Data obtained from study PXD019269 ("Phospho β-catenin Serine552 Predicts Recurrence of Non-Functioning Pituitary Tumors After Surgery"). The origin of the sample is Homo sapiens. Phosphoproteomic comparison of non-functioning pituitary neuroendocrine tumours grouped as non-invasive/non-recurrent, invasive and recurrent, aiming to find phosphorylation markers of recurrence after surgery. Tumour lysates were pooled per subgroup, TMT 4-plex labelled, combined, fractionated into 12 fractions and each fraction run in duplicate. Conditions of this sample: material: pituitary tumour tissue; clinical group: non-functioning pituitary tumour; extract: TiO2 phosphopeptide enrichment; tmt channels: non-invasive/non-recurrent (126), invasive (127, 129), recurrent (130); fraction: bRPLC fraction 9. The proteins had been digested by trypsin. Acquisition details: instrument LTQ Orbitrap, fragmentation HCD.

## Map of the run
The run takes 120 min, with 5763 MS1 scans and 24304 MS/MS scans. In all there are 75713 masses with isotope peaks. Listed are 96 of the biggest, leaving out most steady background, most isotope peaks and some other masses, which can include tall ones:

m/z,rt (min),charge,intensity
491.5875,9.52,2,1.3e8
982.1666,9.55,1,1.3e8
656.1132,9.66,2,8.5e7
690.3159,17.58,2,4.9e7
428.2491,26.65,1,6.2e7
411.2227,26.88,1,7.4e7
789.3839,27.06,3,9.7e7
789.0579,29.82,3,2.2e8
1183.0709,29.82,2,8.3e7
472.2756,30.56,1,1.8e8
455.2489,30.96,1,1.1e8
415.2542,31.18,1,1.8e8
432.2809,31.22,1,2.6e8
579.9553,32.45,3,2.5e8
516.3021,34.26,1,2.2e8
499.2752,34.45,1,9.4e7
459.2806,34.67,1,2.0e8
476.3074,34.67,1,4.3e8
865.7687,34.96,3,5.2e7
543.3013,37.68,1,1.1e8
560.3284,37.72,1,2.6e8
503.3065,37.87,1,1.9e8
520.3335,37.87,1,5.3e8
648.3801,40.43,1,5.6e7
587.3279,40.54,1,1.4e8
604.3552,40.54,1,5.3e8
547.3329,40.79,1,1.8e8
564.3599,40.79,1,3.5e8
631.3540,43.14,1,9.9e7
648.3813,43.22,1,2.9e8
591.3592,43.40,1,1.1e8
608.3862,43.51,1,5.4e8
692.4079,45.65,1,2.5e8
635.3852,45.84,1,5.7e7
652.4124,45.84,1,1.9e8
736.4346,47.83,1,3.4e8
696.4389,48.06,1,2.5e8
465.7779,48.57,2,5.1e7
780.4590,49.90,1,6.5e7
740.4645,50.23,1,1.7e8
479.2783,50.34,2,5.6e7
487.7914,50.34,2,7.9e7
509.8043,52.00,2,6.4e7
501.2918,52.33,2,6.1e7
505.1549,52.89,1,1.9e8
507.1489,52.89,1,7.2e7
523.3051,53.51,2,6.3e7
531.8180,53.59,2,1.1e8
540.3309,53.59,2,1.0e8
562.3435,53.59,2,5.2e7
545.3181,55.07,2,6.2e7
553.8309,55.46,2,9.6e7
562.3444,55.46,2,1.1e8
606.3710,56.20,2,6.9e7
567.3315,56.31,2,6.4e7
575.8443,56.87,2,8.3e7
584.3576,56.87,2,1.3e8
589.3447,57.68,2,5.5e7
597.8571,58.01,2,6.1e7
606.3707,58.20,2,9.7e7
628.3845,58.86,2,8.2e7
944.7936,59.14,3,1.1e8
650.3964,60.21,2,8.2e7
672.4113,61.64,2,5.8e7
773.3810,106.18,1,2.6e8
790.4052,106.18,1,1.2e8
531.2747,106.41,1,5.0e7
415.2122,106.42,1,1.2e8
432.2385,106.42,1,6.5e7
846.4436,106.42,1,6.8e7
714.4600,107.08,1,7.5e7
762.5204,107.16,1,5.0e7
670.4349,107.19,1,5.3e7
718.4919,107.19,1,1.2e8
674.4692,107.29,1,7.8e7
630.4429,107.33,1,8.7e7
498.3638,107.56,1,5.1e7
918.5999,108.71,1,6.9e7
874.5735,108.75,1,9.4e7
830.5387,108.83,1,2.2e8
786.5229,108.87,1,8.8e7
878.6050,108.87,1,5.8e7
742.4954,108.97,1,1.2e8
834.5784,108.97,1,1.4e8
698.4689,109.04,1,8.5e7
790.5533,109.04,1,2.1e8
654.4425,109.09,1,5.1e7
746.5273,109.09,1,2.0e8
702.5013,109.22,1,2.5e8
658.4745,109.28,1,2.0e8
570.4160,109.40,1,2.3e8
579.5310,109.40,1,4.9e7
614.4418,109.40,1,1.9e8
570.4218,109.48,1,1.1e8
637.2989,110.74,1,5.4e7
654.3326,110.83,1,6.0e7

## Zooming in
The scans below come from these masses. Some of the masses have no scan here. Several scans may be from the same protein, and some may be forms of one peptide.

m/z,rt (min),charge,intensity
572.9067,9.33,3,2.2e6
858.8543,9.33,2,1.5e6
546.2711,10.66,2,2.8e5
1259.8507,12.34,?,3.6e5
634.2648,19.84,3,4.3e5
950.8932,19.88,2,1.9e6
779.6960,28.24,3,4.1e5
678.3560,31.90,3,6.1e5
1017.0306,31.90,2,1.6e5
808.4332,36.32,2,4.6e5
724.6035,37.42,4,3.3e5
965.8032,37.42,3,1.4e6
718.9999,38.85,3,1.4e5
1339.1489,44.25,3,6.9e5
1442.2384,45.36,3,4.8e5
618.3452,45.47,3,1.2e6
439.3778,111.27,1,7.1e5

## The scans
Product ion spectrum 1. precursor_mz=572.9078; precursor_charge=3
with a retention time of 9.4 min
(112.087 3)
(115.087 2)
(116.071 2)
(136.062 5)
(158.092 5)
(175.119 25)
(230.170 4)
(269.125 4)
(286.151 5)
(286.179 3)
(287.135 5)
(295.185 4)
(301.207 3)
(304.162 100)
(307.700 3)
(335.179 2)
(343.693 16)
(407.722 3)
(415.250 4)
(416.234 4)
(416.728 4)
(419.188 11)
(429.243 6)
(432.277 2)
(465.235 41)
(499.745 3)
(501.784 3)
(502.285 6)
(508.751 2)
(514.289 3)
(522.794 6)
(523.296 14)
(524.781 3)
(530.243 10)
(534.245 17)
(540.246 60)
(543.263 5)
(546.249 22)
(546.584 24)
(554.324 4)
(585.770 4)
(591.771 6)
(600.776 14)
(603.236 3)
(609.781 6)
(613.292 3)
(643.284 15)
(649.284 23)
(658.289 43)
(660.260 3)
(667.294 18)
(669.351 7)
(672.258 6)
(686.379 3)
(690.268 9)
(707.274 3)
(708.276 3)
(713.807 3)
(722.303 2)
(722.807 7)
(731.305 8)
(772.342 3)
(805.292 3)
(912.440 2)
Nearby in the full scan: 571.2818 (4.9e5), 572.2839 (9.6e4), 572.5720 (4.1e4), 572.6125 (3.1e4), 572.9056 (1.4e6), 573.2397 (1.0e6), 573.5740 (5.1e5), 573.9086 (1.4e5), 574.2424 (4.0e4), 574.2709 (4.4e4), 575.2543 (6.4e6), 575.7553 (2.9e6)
Fragment ions: y1 = 175.119, y2 = 304.162, y3 = 419.188, b1 = 301.207, b2 = 415.250, b3²⁺ = 286.179, b4 = 686.379, b4²⁺ = 343.693, b5²⁺ = 407.722, b6²⁺ = 465.235, b7²⁺ = 508.751, b10²⁺ = 707.274, y1-NH3 = 158.092, y2-H2O = 286.151, y2-NH3 = 287.135, y5-H3PO4 = 603.236, y6-H3PO4 = 690.268, y7-H3PO4 = 805.292, b3-NH3 = 554.324, b4-NH3 = 669.351, b4-NH3²⁺ = 335.179, b6-NH3 = 912.440, b7-H2O²⁺ = 499.745, b8-H3PO4²⁺ = 543.263, b9-H3PO4²⁺ = 600.776, b10-H3PO4²⁺ = 658.289, b11-H3PO4²⁺ = 722.807, precursor-H3PO4³⁺ = 540.246, imm R-NH3 = 112.087, cleaved tag = 230.170
Match: [TMT6plex]-ANRDQDSS[Phospho]DDER (likely, 75%) or [TMT6plex]-ANRDQDS[Phospho]SDDER (long shot, 20%)

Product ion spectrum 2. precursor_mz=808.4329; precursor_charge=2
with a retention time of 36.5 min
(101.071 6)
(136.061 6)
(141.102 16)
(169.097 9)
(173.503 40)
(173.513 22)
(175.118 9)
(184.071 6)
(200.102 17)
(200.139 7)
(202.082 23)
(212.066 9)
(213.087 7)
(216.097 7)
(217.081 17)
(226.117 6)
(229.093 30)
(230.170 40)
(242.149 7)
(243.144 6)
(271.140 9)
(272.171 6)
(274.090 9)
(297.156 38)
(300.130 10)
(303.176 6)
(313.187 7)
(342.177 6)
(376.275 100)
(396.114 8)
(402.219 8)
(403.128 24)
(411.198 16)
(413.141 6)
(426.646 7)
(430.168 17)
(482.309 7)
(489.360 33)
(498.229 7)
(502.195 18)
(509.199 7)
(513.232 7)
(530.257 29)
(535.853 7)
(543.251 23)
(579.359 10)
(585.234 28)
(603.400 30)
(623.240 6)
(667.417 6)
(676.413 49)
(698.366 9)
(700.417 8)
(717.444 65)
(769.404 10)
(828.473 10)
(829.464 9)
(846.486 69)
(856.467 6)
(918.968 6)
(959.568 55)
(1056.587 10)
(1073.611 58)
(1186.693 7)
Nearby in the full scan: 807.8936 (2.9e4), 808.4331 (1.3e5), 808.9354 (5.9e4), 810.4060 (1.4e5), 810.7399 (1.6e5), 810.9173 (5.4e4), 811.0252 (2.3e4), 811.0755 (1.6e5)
Fragment ions: y1 = 376.275, y2 = 489.360, y3 = 603.400, y4 = 717.444, y5 = 846.486, y6 = 959.568, y7 = 1073.611, y8 = 1186.693, b2 = 202.082, b4 = 430.168, b5 = 543.251, y4-NH3 = 700.417, y5-H2O = 828.473, y5-NH3 = 829.464, y7-NH3 = 1056.587, b2-H2O = 184.071, b4-NH3 = 413.141, NN internal = 229.093, NNL internal = 342.177, cleaved tag = 230.170
Match: SNNNLNLENNIK[TMT6plex] (near certain, 99%)

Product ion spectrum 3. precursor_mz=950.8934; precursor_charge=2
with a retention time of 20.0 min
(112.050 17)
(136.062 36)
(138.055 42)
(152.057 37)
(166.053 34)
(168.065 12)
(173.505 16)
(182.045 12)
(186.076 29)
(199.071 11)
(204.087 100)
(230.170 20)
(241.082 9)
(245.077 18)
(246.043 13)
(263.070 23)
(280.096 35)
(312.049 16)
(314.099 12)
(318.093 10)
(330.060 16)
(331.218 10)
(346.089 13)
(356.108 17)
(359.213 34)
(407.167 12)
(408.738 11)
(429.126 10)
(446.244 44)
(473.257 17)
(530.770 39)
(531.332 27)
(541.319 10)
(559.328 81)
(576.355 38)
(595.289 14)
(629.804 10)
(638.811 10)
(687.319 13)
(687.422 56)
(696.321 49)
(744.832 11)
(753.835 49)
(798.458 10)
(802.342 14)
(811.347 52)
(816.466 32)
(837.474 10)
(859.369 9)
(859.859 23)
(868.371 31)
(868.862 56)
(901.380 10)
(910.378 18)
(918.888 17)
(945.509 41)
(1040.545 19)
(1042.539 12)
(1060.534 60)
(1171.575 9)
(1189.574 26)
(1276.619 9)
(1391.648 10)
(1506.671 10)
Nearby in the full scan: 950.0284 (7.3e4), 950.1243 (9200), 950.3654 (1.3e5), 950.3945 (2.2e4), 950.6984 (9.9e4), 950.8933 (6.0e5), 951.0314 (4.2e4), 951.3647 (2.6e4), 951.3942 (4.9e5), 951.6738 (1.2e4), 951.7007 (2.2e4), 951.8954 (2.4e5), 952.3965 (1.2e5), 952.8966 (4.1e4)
Fragment ions: y1 = 166.053, y2 = 280.096, b4 = 687.422, b5 = 816.466, b6 = 945.509, b7 = 1060.534, b7²⁺ = 530.770, b8 = 1189.574, b8²⁺ = 595.289, b9 = 1276.619, b9²⁺ = 638.811, b10 = 1391.648, b10²⁺ = 696.321, b11 = 1506.671, b11²⁺ = 753.835, b12²⁺ = 811.347, b13²⁺ = 868.371, y2-NH3 = 263.070, b2-H2O = 199.071, b5-H2O = 798.458, b8-H2O = 1171.575, b9-H2O²⁺ = 629.804, b10-H2O²⁺ = 687.319, b11-H2O²⁺ = 744.832, b12-H2O²⁺ = 802.342, b13-H2O²⁺ = 859.369, b13-NH3²⁺ = 859.859, precursor-CH4SO²⁺ = 918.888, ED internal = 245.077, SDD internal = 318.093, DDD internal = 346.089, cleaved tag = 230.170
Match: ESLK[TMT6plex]EEDESDDDNM[Oxidation] (near certain, 99%)

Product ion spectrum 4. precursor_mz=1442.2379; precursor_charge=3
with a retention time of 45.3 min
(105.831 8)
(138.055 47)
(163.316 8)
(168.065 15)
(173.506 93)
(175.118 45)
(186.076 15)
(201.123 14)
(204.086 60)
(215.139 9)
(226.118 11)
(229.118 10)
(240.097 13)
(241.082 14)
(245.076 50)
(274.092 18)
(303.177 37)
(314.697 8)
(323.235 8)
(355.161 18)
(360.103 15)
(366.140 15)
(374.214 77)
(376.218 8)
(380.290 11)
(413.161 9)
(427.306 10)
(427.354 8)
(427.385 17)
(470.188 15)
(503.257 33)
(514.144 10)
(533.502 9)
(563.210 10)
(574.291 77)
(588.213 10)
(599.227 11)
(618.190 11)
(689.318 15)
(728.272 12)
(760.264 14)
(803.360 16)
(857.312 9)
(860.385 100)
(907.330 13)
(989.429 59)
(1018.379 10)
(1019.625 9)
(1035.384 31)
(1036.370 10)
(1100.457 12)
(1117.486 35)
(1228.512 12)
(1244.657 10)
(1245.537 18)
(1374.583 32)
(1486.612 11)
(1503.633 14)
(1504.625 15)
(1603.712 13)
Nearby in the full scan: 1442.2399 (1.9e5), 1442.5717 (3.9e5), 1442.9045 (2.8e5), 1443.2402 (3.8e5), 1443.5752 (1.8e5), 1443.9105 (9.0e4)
Fragment ions: y1 = 175.118, y2 = 303.177, y3 = 374.214, y4 = 503.257, y5 = 574.291, y6 = 689.318, y7 = 803.360, y8 = 860.385, y9 = 989.429, y10 = 1117.486, y11 = 1245.537, y12 = 1374.583, y13 = 1503.633, b2 = 229.118, b5 = 588.213, b7 = 760.264, b8 = 907.330, b9 = 1035.384, y10-NH3 = 1100.457, y11-NH3 = 1228.512, y13-NH3 = 1486.612, a2 = 201.123, TI internal = 215.139, QP internal = 226.118, DE internal = 245.076, PQE internal = 355.161, DDE internal = 360.103, PQED internal = 470.188, PQEDE internal = 599.227, PQEDEE internal = 728.272, y13+i = 1504.625
Match: LDDEDGDFQPQEDEEEDDEETIEVEEQQEGNDAEAQR (near certain, 99%)

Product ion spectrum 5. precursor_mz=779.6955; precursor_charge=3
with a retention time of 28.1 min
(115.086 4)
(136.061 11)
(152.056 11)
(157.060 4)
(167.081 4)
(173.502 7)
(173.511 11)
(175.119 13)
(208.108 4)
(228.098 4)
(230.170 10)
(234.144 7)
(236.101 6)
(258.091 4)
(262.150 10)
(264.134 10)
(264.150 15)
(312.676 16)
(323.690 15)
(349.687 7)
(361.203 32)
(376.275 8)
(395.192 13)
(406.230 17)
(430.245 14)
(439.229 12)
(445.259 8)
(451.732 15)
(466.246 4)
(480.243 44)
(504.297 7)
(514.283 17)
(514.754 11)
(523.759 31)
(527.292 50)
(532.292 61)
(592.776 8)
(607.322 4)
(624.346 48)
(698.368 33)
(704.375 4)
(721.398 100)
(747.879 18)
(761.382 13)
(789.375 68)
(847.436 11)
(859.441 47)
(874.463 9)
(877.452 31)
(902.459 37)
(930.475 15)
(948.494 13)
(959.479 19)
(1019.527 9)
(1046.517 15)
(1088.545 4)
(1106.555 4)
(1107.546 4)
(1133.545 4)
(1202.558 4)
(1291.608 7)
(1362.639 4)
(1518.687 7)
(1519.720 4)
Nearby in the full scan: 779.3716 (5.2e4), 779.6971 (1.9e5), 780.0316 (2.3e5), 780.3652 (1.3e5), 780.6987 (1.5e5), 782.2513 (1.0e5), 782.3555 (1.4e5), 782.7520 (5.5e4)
Fragment ions: y1 = 175.119, y2 = 262.150, y4 = 430.245, y5 = 527.292, y5²⁺ = 264.150, y6 = 624.346, y6²⁺ = 312.676, y7 = 721.398, y7²⁺ = 361.203, b3 = 445.259, b4 = 532.292, b6 = 789.375, b7 = 902.459, b8 = 959.479, b9 = 1046.517, b10 = 1133.545, b12 = 1291.608, b13 = 1362.639, y6-NH3 = 607.322, y7-NH3 = 704.375, y9-H3PO4 = 877.452, y9-H3PO4²⁺ = 439.229, y10-H3PO4 = 948.494, y11-H3PO4 = 1019.527, y12-H3PO4 = 1106.555, b4-H2O = 514.283, b11-H2O = 1202.558, a4 = 504.297, a6 = 761.382, a7 = 874.463, PC[Carbamidomethyl] internal = 258.091, cleaved tag = 230.170
Match: [TMT6plex]-AGSSPC[Carbamidomethyl]LGSSSAASS[Phospho]PPPPASR (very likely, 85%) or [TMT6plex]-AGSSPC[Carbamidomethyl]LGSSSAAS[Phospho]SPPPPASR (long shot, 10%)

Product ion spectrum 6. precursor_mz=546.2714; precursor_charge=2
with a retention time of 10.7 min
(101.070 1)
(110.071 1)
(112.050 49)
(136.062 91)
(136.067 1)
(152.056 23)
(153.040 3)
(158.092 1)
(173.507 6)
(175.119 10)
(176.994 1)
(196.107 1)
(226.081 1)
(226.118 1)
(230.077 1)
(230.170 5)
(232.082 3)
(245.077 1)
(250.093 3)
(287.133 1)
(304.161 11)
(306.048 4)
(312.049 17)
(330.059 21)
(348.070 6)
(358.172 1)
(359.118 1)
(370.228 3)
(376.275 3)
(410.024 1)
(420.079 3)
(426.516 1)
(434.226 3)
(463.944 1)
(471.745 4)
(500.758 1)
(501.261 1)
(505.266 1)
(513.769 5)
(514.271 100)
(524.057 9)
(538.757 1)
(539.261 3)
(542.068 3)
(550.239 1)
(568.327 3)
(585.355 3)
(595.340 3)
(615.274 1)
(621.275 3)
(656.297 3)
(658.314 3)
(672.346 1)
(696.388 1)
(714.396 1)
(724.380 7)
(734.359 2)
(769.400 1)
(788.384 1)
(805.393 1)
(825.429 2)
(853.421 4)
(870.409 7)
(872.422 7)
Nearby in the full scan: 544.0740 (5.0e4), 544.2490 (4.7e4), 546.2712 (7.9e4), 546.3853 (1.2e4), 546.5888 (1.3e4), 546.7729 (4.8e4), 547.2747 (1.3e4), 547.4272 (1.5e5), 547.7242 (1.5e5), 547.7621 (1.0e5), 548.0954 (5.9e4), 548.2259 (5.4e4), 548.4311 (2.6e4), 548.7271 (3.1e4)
Fragment ions: y1 = 175.119, y2 = 304.161, y5 = 658.314, b2 = 434.226, b5 = 788.384, y1-NH3 = 158.092, y2-NH3 = 287.133, b2-CH4SO = 370.228, b4-CH4SO = 595.340, b5-CH4SO = 724.380, b6-CH4SO = 853.421, precursor-CH4SO²⁺ = 514.271, imm Q = 101.070, cleaved tag = 230.170
Match: [TMT6plex]-GM[Oxidation]PQEER (long shot, 30%)

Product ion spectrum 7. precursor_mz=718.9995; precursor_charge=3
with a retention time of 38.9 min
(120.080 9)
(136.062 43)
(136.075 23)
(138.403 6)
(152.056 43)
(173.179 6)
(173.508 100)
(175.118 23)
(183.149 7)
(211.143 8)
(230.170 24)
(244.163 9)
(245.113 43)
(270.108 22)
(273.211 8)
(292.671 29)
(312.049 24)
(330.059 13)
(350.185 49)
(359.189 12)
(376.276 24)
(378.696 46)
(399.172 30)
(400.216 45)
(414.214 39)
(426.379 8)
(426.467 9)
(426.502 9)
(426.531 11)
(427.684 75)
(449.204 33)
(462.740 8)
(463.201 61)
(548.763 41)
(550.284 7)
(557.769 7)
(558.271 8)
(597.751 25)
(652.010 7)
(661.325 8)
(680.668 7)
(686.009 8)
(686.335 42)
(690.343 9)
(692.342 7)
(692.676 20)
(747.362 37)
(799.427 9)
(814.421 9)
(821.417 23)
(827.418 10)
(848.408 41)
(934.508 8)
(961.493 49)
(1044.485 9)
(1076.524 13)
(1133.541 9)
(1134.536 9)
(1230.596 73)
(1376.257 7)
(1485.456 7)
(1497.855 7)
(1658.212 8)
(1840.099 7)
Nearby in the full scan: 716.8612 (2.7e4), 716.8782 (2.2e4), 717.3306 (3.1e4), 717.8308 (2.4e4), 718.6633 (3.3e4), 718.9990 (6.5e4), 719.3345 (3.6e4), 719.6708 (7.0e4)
Fragment ions: y1 = 175.118, y6 = 747.362, y7 = 848.408, y8 = 961.493, y9 = 1076.524, y10 = 1133.541, y11 = 1230.596, b4²⁺ = 399.172, b5²⁺ = 427.684, b6²⁺ = 463.201, b9²⁺ = 597.751, y10-H2O²⁺ = 558.271, b3-H3PO4²⁺ = 292.671, b4-H3PO4²⁺ = 350.185, b5-H3PO4²⁺ = 378.696, b6-H3PO4 = 827.418, b6-H3PO4²⁺ = 414.214, b7-H3PO4²⁺ = 462.740, b9-H3PO4²⁺ = 548.763, precursor-H3PO4³⁺ = 686.335, PGD internal = 270.108, cleaved tag = 230.170, y10+i = 1134.536
Match: [TMT6plex]-RES[Phospho]DGAPGDLTSLENER (near certain, 99%)

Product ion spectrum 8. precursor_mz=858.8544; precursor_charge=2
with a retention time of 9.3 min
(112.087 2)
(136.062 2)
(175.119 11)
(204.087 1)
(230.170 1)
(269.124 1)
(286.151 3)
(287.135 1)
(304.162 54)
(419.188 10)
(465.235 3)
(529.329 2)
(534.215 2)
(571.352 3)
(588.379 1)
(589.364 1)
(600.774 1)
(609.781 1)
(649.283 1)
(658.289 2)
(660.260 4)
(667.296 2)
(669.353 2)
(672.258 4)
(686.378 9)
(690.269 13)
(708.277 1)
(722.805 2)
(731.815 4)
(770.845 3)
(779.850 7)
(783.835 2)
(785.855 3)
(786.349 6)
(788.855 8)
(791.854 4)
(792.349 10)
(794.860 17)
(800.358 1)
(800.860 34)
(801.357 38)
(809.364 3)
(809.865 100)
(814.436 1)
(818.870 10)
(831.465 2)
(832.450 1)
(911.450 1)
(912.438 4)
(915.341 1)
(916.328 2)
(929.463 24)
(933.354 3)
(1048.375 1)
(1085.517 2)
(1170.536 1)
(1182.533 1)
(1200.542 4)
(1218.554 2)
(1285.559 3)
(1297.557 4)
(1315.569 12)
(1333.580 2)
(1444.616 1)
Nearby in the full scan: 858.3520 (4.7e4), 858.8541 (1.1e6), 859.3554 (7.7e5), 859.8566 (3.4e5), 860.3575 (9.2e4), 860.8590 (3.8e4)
Fragment ions: y1 = 175.119, y2 = 304.162, y3 = 419.188, y4 = 534.215, b3 = 571.352, b4 = 686.378, b5 = 814.436, b6 = 929.463, b6²⁺ = 465.235, y2-H2O = 286.151, y2-NH3 = 287.135, y6-H3PO4 = 690.269, y8-H3PO4 = 933.354, y9-H3PO4 = 1048.375, b4-NH3 = 669.353, b6-H2O = 911.450, b6-NH3 = 912.438, b8-H3PO4 = 1085.517, b9-H3PO4 = 1200.542, b9-H3PO4²⁺ = 600.774, b10-H3PO4 = 1315.569, b10-H3PO4²⁺ = 658.289, b11-H3PO4 = 1444.616, b11-H3PO4²⁺ = 722.805, precursor-H3PO4²⁺ = 809.865, imm R-NH3 = 112.087, cleaved tag = 230.170
Match: [TMT6plex]-ANRDQDSS[Phospho]DDER (likely, 75%) or [TMT6plex]-ANRDQDS[Phospho]SDDER (long shot, 25%)

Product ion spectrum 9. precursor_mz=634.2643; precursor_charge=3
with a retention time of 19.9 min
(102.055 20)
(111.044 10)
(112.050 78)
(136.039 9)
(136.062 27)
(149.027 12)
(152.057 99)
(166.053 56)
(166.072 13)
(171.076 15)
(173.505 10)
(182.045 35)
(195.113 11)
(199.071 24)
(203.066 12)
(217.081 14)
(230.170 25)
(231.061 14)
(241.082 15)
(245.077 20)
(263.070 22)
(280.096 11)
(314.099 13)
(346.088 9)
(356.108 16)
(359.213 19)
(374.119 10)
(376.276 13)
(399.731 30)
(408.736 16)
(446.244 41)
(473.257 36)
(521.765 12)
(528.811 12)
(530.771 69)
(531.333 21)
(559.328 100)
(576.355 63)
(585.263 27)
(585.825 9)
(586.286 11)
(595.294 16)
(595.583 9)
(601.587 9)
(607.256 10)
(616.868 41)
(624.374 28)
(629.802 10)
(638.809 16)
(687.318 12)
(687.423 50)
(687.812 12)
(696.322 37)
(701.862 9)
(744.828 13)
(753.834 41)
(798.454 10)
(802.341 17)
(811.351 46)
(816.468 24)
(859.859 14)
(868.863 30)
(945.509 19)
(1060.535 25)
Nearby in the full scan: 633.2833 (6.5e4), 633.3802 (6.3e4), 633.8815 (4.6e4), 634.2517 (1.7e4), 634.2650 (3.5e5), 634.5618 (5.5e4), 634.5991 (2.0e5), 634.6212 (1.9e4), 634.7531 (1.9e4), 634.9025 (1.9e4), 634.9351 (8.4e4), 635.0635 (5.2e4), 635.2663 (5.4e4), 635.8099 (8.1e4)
The same neutral mass as scan 3, at another charge and at about the same time. The peaks in common include that scan's b7²⁺, b8²⁺, b9²⁺, b10²⁺, b11²⁺, b12²⁺, y1 and y2.
Fragment ions: y1 = 166.053, y2 = 280.096, b2 = 217.081, b4 = 687.423, b5 = 816.468, b5²⁺ = 408.736, b6 = 945.509, b6²⁺ = 473.257, b7 = 1060.535, b7²⁺ = 530.771, b8²⁺ = 595.294, b9²⁺ = 638.809, b10²⁺ = 696.322, b11²⁺ = 753.834, b12²⁺ = 811.351, y2-NH3 = 263.070, b2-H2O = 199.071, b5-H2O = 798.454, b5-H2O²⁺ = 399.731, b7-H2O²⁺ = 521.765, b8-H2O²⁺ = 586.286, b9-H2O²⁺ = 629.802, b10-H2O²⁺ = 687.318, b10-NH3²⁺ = 687.812, b11-H2O²⁺ = 744.828, b12-H2O²⁺ = 802.341, b13-NH3²⁺ = 859.859, a1 = 102.055, SD internal = 203.066, DD internal = 231.061, ED internal = 245.077, DDD internal = 346.088, EED-H2O internal = 356.108, EED internal = 374.119, cleaved tag = 230.170
Match: ESLK[TMT6plex]EEDESDDDNM[Oxidation] (near certain, 99%)

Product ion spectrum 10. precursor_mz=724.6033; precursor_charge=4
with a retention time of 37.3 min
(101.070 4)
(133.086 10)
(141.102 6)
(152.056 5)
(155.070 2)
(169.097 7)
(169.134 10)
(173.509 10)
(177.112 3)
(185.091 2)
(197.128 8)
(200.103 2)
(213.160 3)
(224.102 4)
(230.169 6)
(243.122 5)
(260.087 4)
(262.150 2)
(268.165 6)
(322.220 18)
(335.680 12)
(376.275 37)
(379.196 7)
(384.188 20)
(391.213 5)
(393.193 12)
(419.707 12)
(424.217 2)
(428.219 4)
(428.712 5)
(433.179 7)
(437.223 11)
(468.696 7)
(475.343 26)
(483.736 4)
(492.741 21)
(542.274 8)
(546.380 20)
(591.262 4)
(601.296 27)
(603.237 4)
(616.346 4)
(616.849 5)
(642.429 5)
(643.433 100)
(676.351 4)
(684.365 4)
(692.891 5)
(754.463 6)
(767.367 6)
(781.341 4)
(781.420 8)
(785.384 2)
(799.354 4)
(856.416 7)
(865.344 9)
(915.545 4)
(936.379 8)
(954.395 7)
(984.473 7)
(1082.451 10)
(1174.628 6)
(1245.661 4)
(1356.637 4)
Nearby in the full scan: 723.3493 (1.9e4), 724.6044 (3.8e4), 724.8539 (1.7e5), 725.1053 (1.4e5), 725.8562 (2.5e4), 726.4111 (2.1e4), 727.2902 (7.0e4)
Fragment ions: y1 = 376.275, y2 = 475.343, y3 = 546.380, y4 = 643.433, y4²⁺ = 322.220, y7 = 915.545, y10 = 1174.628, y11 = 1245.661, b7 = 954.395, b8 = 1082.451, y5-NH3 = 754.463, b4-H3PO4 = 601.296, b6-H3PO4 = 785.384, b6-H2O = 865.344, b7-H3PO4 = 856.416, b7-H2O = 936.379, b8-H3PO4 = 984.473, b12-H3PO4 = 1356.637, PA-CO internal = 141.102, PA internal = 169.097, PV-CO internal = 169.134, PS internal = 185.091, PV internal = 197.128, AQ internal = 200.103, GSD internal = 260.087, PVA internal = 268.165, PSAQ internal = 384.188, imm Q = 101.070, cleaved tag = 230.169
Match: [TMT6plex]-AC[Carbamidomethyl]AS[Phospho]PSAQVEGSPVAGSDGSQPAVK[TMT6plex] (near certain, 99%)

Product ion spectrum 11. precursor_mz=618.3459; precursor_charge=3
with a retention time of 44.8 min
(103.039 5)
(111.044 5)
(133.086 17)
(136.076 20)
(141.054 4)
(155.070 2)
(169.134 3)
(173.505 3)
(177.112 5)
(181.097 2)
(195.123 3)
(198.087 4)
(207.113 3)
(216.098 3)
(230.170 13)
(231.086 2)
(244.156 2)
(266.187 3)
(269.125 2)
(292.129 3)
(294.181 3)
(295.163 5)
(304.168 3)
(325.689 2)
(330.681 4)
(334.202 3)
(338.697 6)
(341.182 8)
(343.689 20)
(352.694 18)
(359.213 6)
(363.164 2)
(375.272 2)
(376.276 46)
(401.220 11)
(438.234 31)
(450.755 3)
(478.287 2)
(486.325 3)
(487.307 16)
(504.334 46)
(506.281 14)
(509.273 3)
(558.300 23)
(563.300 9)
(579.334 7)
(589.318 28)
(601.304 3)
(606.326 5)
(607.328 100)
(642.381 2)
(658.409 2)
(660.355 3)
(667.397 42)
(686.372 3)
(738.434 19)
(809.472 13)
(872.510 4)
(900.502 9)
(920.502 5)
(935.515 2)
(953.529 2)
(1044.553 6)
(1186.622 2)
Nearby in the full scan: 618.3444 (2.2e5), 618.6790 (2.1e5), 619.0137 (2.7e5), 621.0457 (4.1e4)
Fragment ions: nothing assigned
Match: none found

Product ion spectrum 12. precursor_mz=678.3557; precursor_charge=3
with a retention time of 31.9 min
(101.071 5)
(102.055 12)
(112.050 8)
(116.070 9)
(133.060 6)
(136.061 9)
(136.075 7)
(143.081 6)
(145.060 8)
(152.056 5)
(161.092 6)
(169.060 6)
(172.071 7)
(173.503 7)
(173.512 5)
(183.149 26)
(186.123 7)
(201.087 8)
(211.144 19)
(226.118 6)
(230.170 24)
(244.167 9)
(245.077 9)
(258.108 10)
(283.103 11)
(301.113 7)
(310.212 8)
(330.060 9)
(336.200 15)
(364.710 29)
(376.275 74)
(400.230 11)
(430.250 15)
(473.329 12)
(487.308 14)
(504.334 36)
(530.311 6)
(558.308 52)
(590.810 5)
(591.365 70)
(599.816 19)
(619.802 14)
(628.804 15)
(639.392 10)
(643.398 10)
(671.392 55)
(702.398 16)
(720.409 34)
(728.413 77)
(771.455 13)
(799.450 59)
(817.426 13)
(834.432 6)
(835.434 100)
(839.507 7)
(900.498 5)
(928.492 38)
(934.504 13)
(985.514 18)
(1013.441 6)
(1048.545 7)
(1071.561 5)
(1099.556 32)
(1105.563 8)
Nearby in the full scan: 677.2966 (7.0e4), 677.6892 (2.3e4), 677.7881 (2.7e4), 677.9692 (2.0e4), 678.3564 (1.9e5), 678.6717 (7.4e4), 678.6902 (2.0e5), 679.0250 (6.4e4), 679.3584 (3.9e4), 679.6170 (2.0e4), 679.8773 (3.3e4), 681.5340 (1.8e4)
Fragment ions: y1 = 376.275, y2 = 504.334, y3 = 591.365, y4 = 720.409, y5 = 835.434, y6 = 934.504, y7 = 1048.545, y8 = 1105.563, b2 = 430.250, b3 = 558.308, b4 = 671.392, b5 = 728.413, b6 = 799.450, b7 = 928.492, b8 = 985.514, b9 = 1099.556, y2-NH3 = 487.308, y4-H2O = 702.398, y5-H2O = 817.426, a3 = 530.311, a4 = 643.398, a6 = 771.455, a7 = 900.498, a9 = 1071.561, GN internal = 172.071, AE internal = 201.087, DE internal = 245.077, EQ internal = 258.108, EGN-H2O internal = 283.103, EGN internal = 301.113, imm Q = 101.071, imm E = 102.055, cleaved tag = 230.170
Match: [TMT6plex]-AEQLGAEGNVDESQK[TMT6plex] (near certain, 99%)

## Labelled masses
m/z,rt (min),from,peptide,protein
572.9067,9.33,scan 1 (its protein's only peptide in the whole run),[TMT6plex]-ANRDQDSS[Phospho]DDER (site uncertain),DCAF8 (rests on one peptide)
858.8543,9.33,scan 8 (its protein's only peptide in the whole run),[TMT6plex]-ANRDQDSS[Phospho]DDER (site uncertain),DCAF8 (rests on one peptide)
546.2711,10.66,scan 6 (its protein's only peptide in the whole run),[TMT6plex]-GM[Oxidation]PQEER (only a guess),"DDX39B, if the peptide is right (rests on one peptide)"
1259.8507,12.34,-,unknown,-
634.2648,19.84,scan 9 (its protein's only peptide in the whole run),ESLK[TMT6plex]EEDESDDDNM[Oxidation],PSMA3 (rests on one peptide)
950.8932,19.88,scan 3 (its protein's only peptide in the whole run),ESLK[TMT6plex]EEDESDDDNM[Oxidation],PSMA3 (rests on one peptide)
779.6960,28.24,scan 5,[TMT6plex]-AGSSPC[Carbamidomethyl]LGSSSAASS[Phospho]PPPPASR (site uncertain),SRCAP
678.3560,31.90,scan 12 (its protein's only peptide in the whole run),[TMT6plex]-AEQLGAEGNVDESQK[TMT6plex],LUC7L (rests on one peptide)
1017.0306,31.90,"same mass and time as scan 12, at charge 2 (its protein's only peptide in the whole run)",[TMT6plex]-AEQLGAEGNVDESQK[TMT6plex],LUC7L (rests on one peptide)
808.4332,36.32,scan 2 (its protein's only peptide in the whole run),SNNNLNLENNIK[TMT6plex],MTERF1 (rests on one peptide)
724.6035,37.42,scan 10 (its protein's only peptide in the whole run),[TMT6plex]-AC[Carbamidomethyl]AS[Phospho]PSAQVEGSPVAGSDGSQPAVK[TMT6plex],LRWD1 (rests on one peptide)
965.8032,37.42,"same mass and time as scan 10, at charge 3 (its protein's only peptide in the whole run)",[TMT6plex]-AC[Carbamidomethyl]AS[Phospho]PSAQVEGSPVAGSDGSQPAVK[TMT6plex],LRWD1 (rests on one peptide)
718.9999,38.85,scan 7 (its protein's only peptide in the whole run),[TMT6plex]-RES[Phospho]DGAPGDLTSLENER,SORBS1 (rests on one peptide)
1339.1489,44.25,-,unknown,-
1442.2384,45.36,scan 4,LDDEDGDFQPQEDEEEDDEETIEVEEQQEGNDAEAQR,SRCAP
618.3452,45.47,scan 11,unknown,-
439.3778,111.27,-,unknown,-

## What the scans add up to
- Scans 4 and 5: 2 peptides of Helicase SRCAP (SRCAP, Q6ZRS2). These scans cover residues 260-318 of its 3230 residues.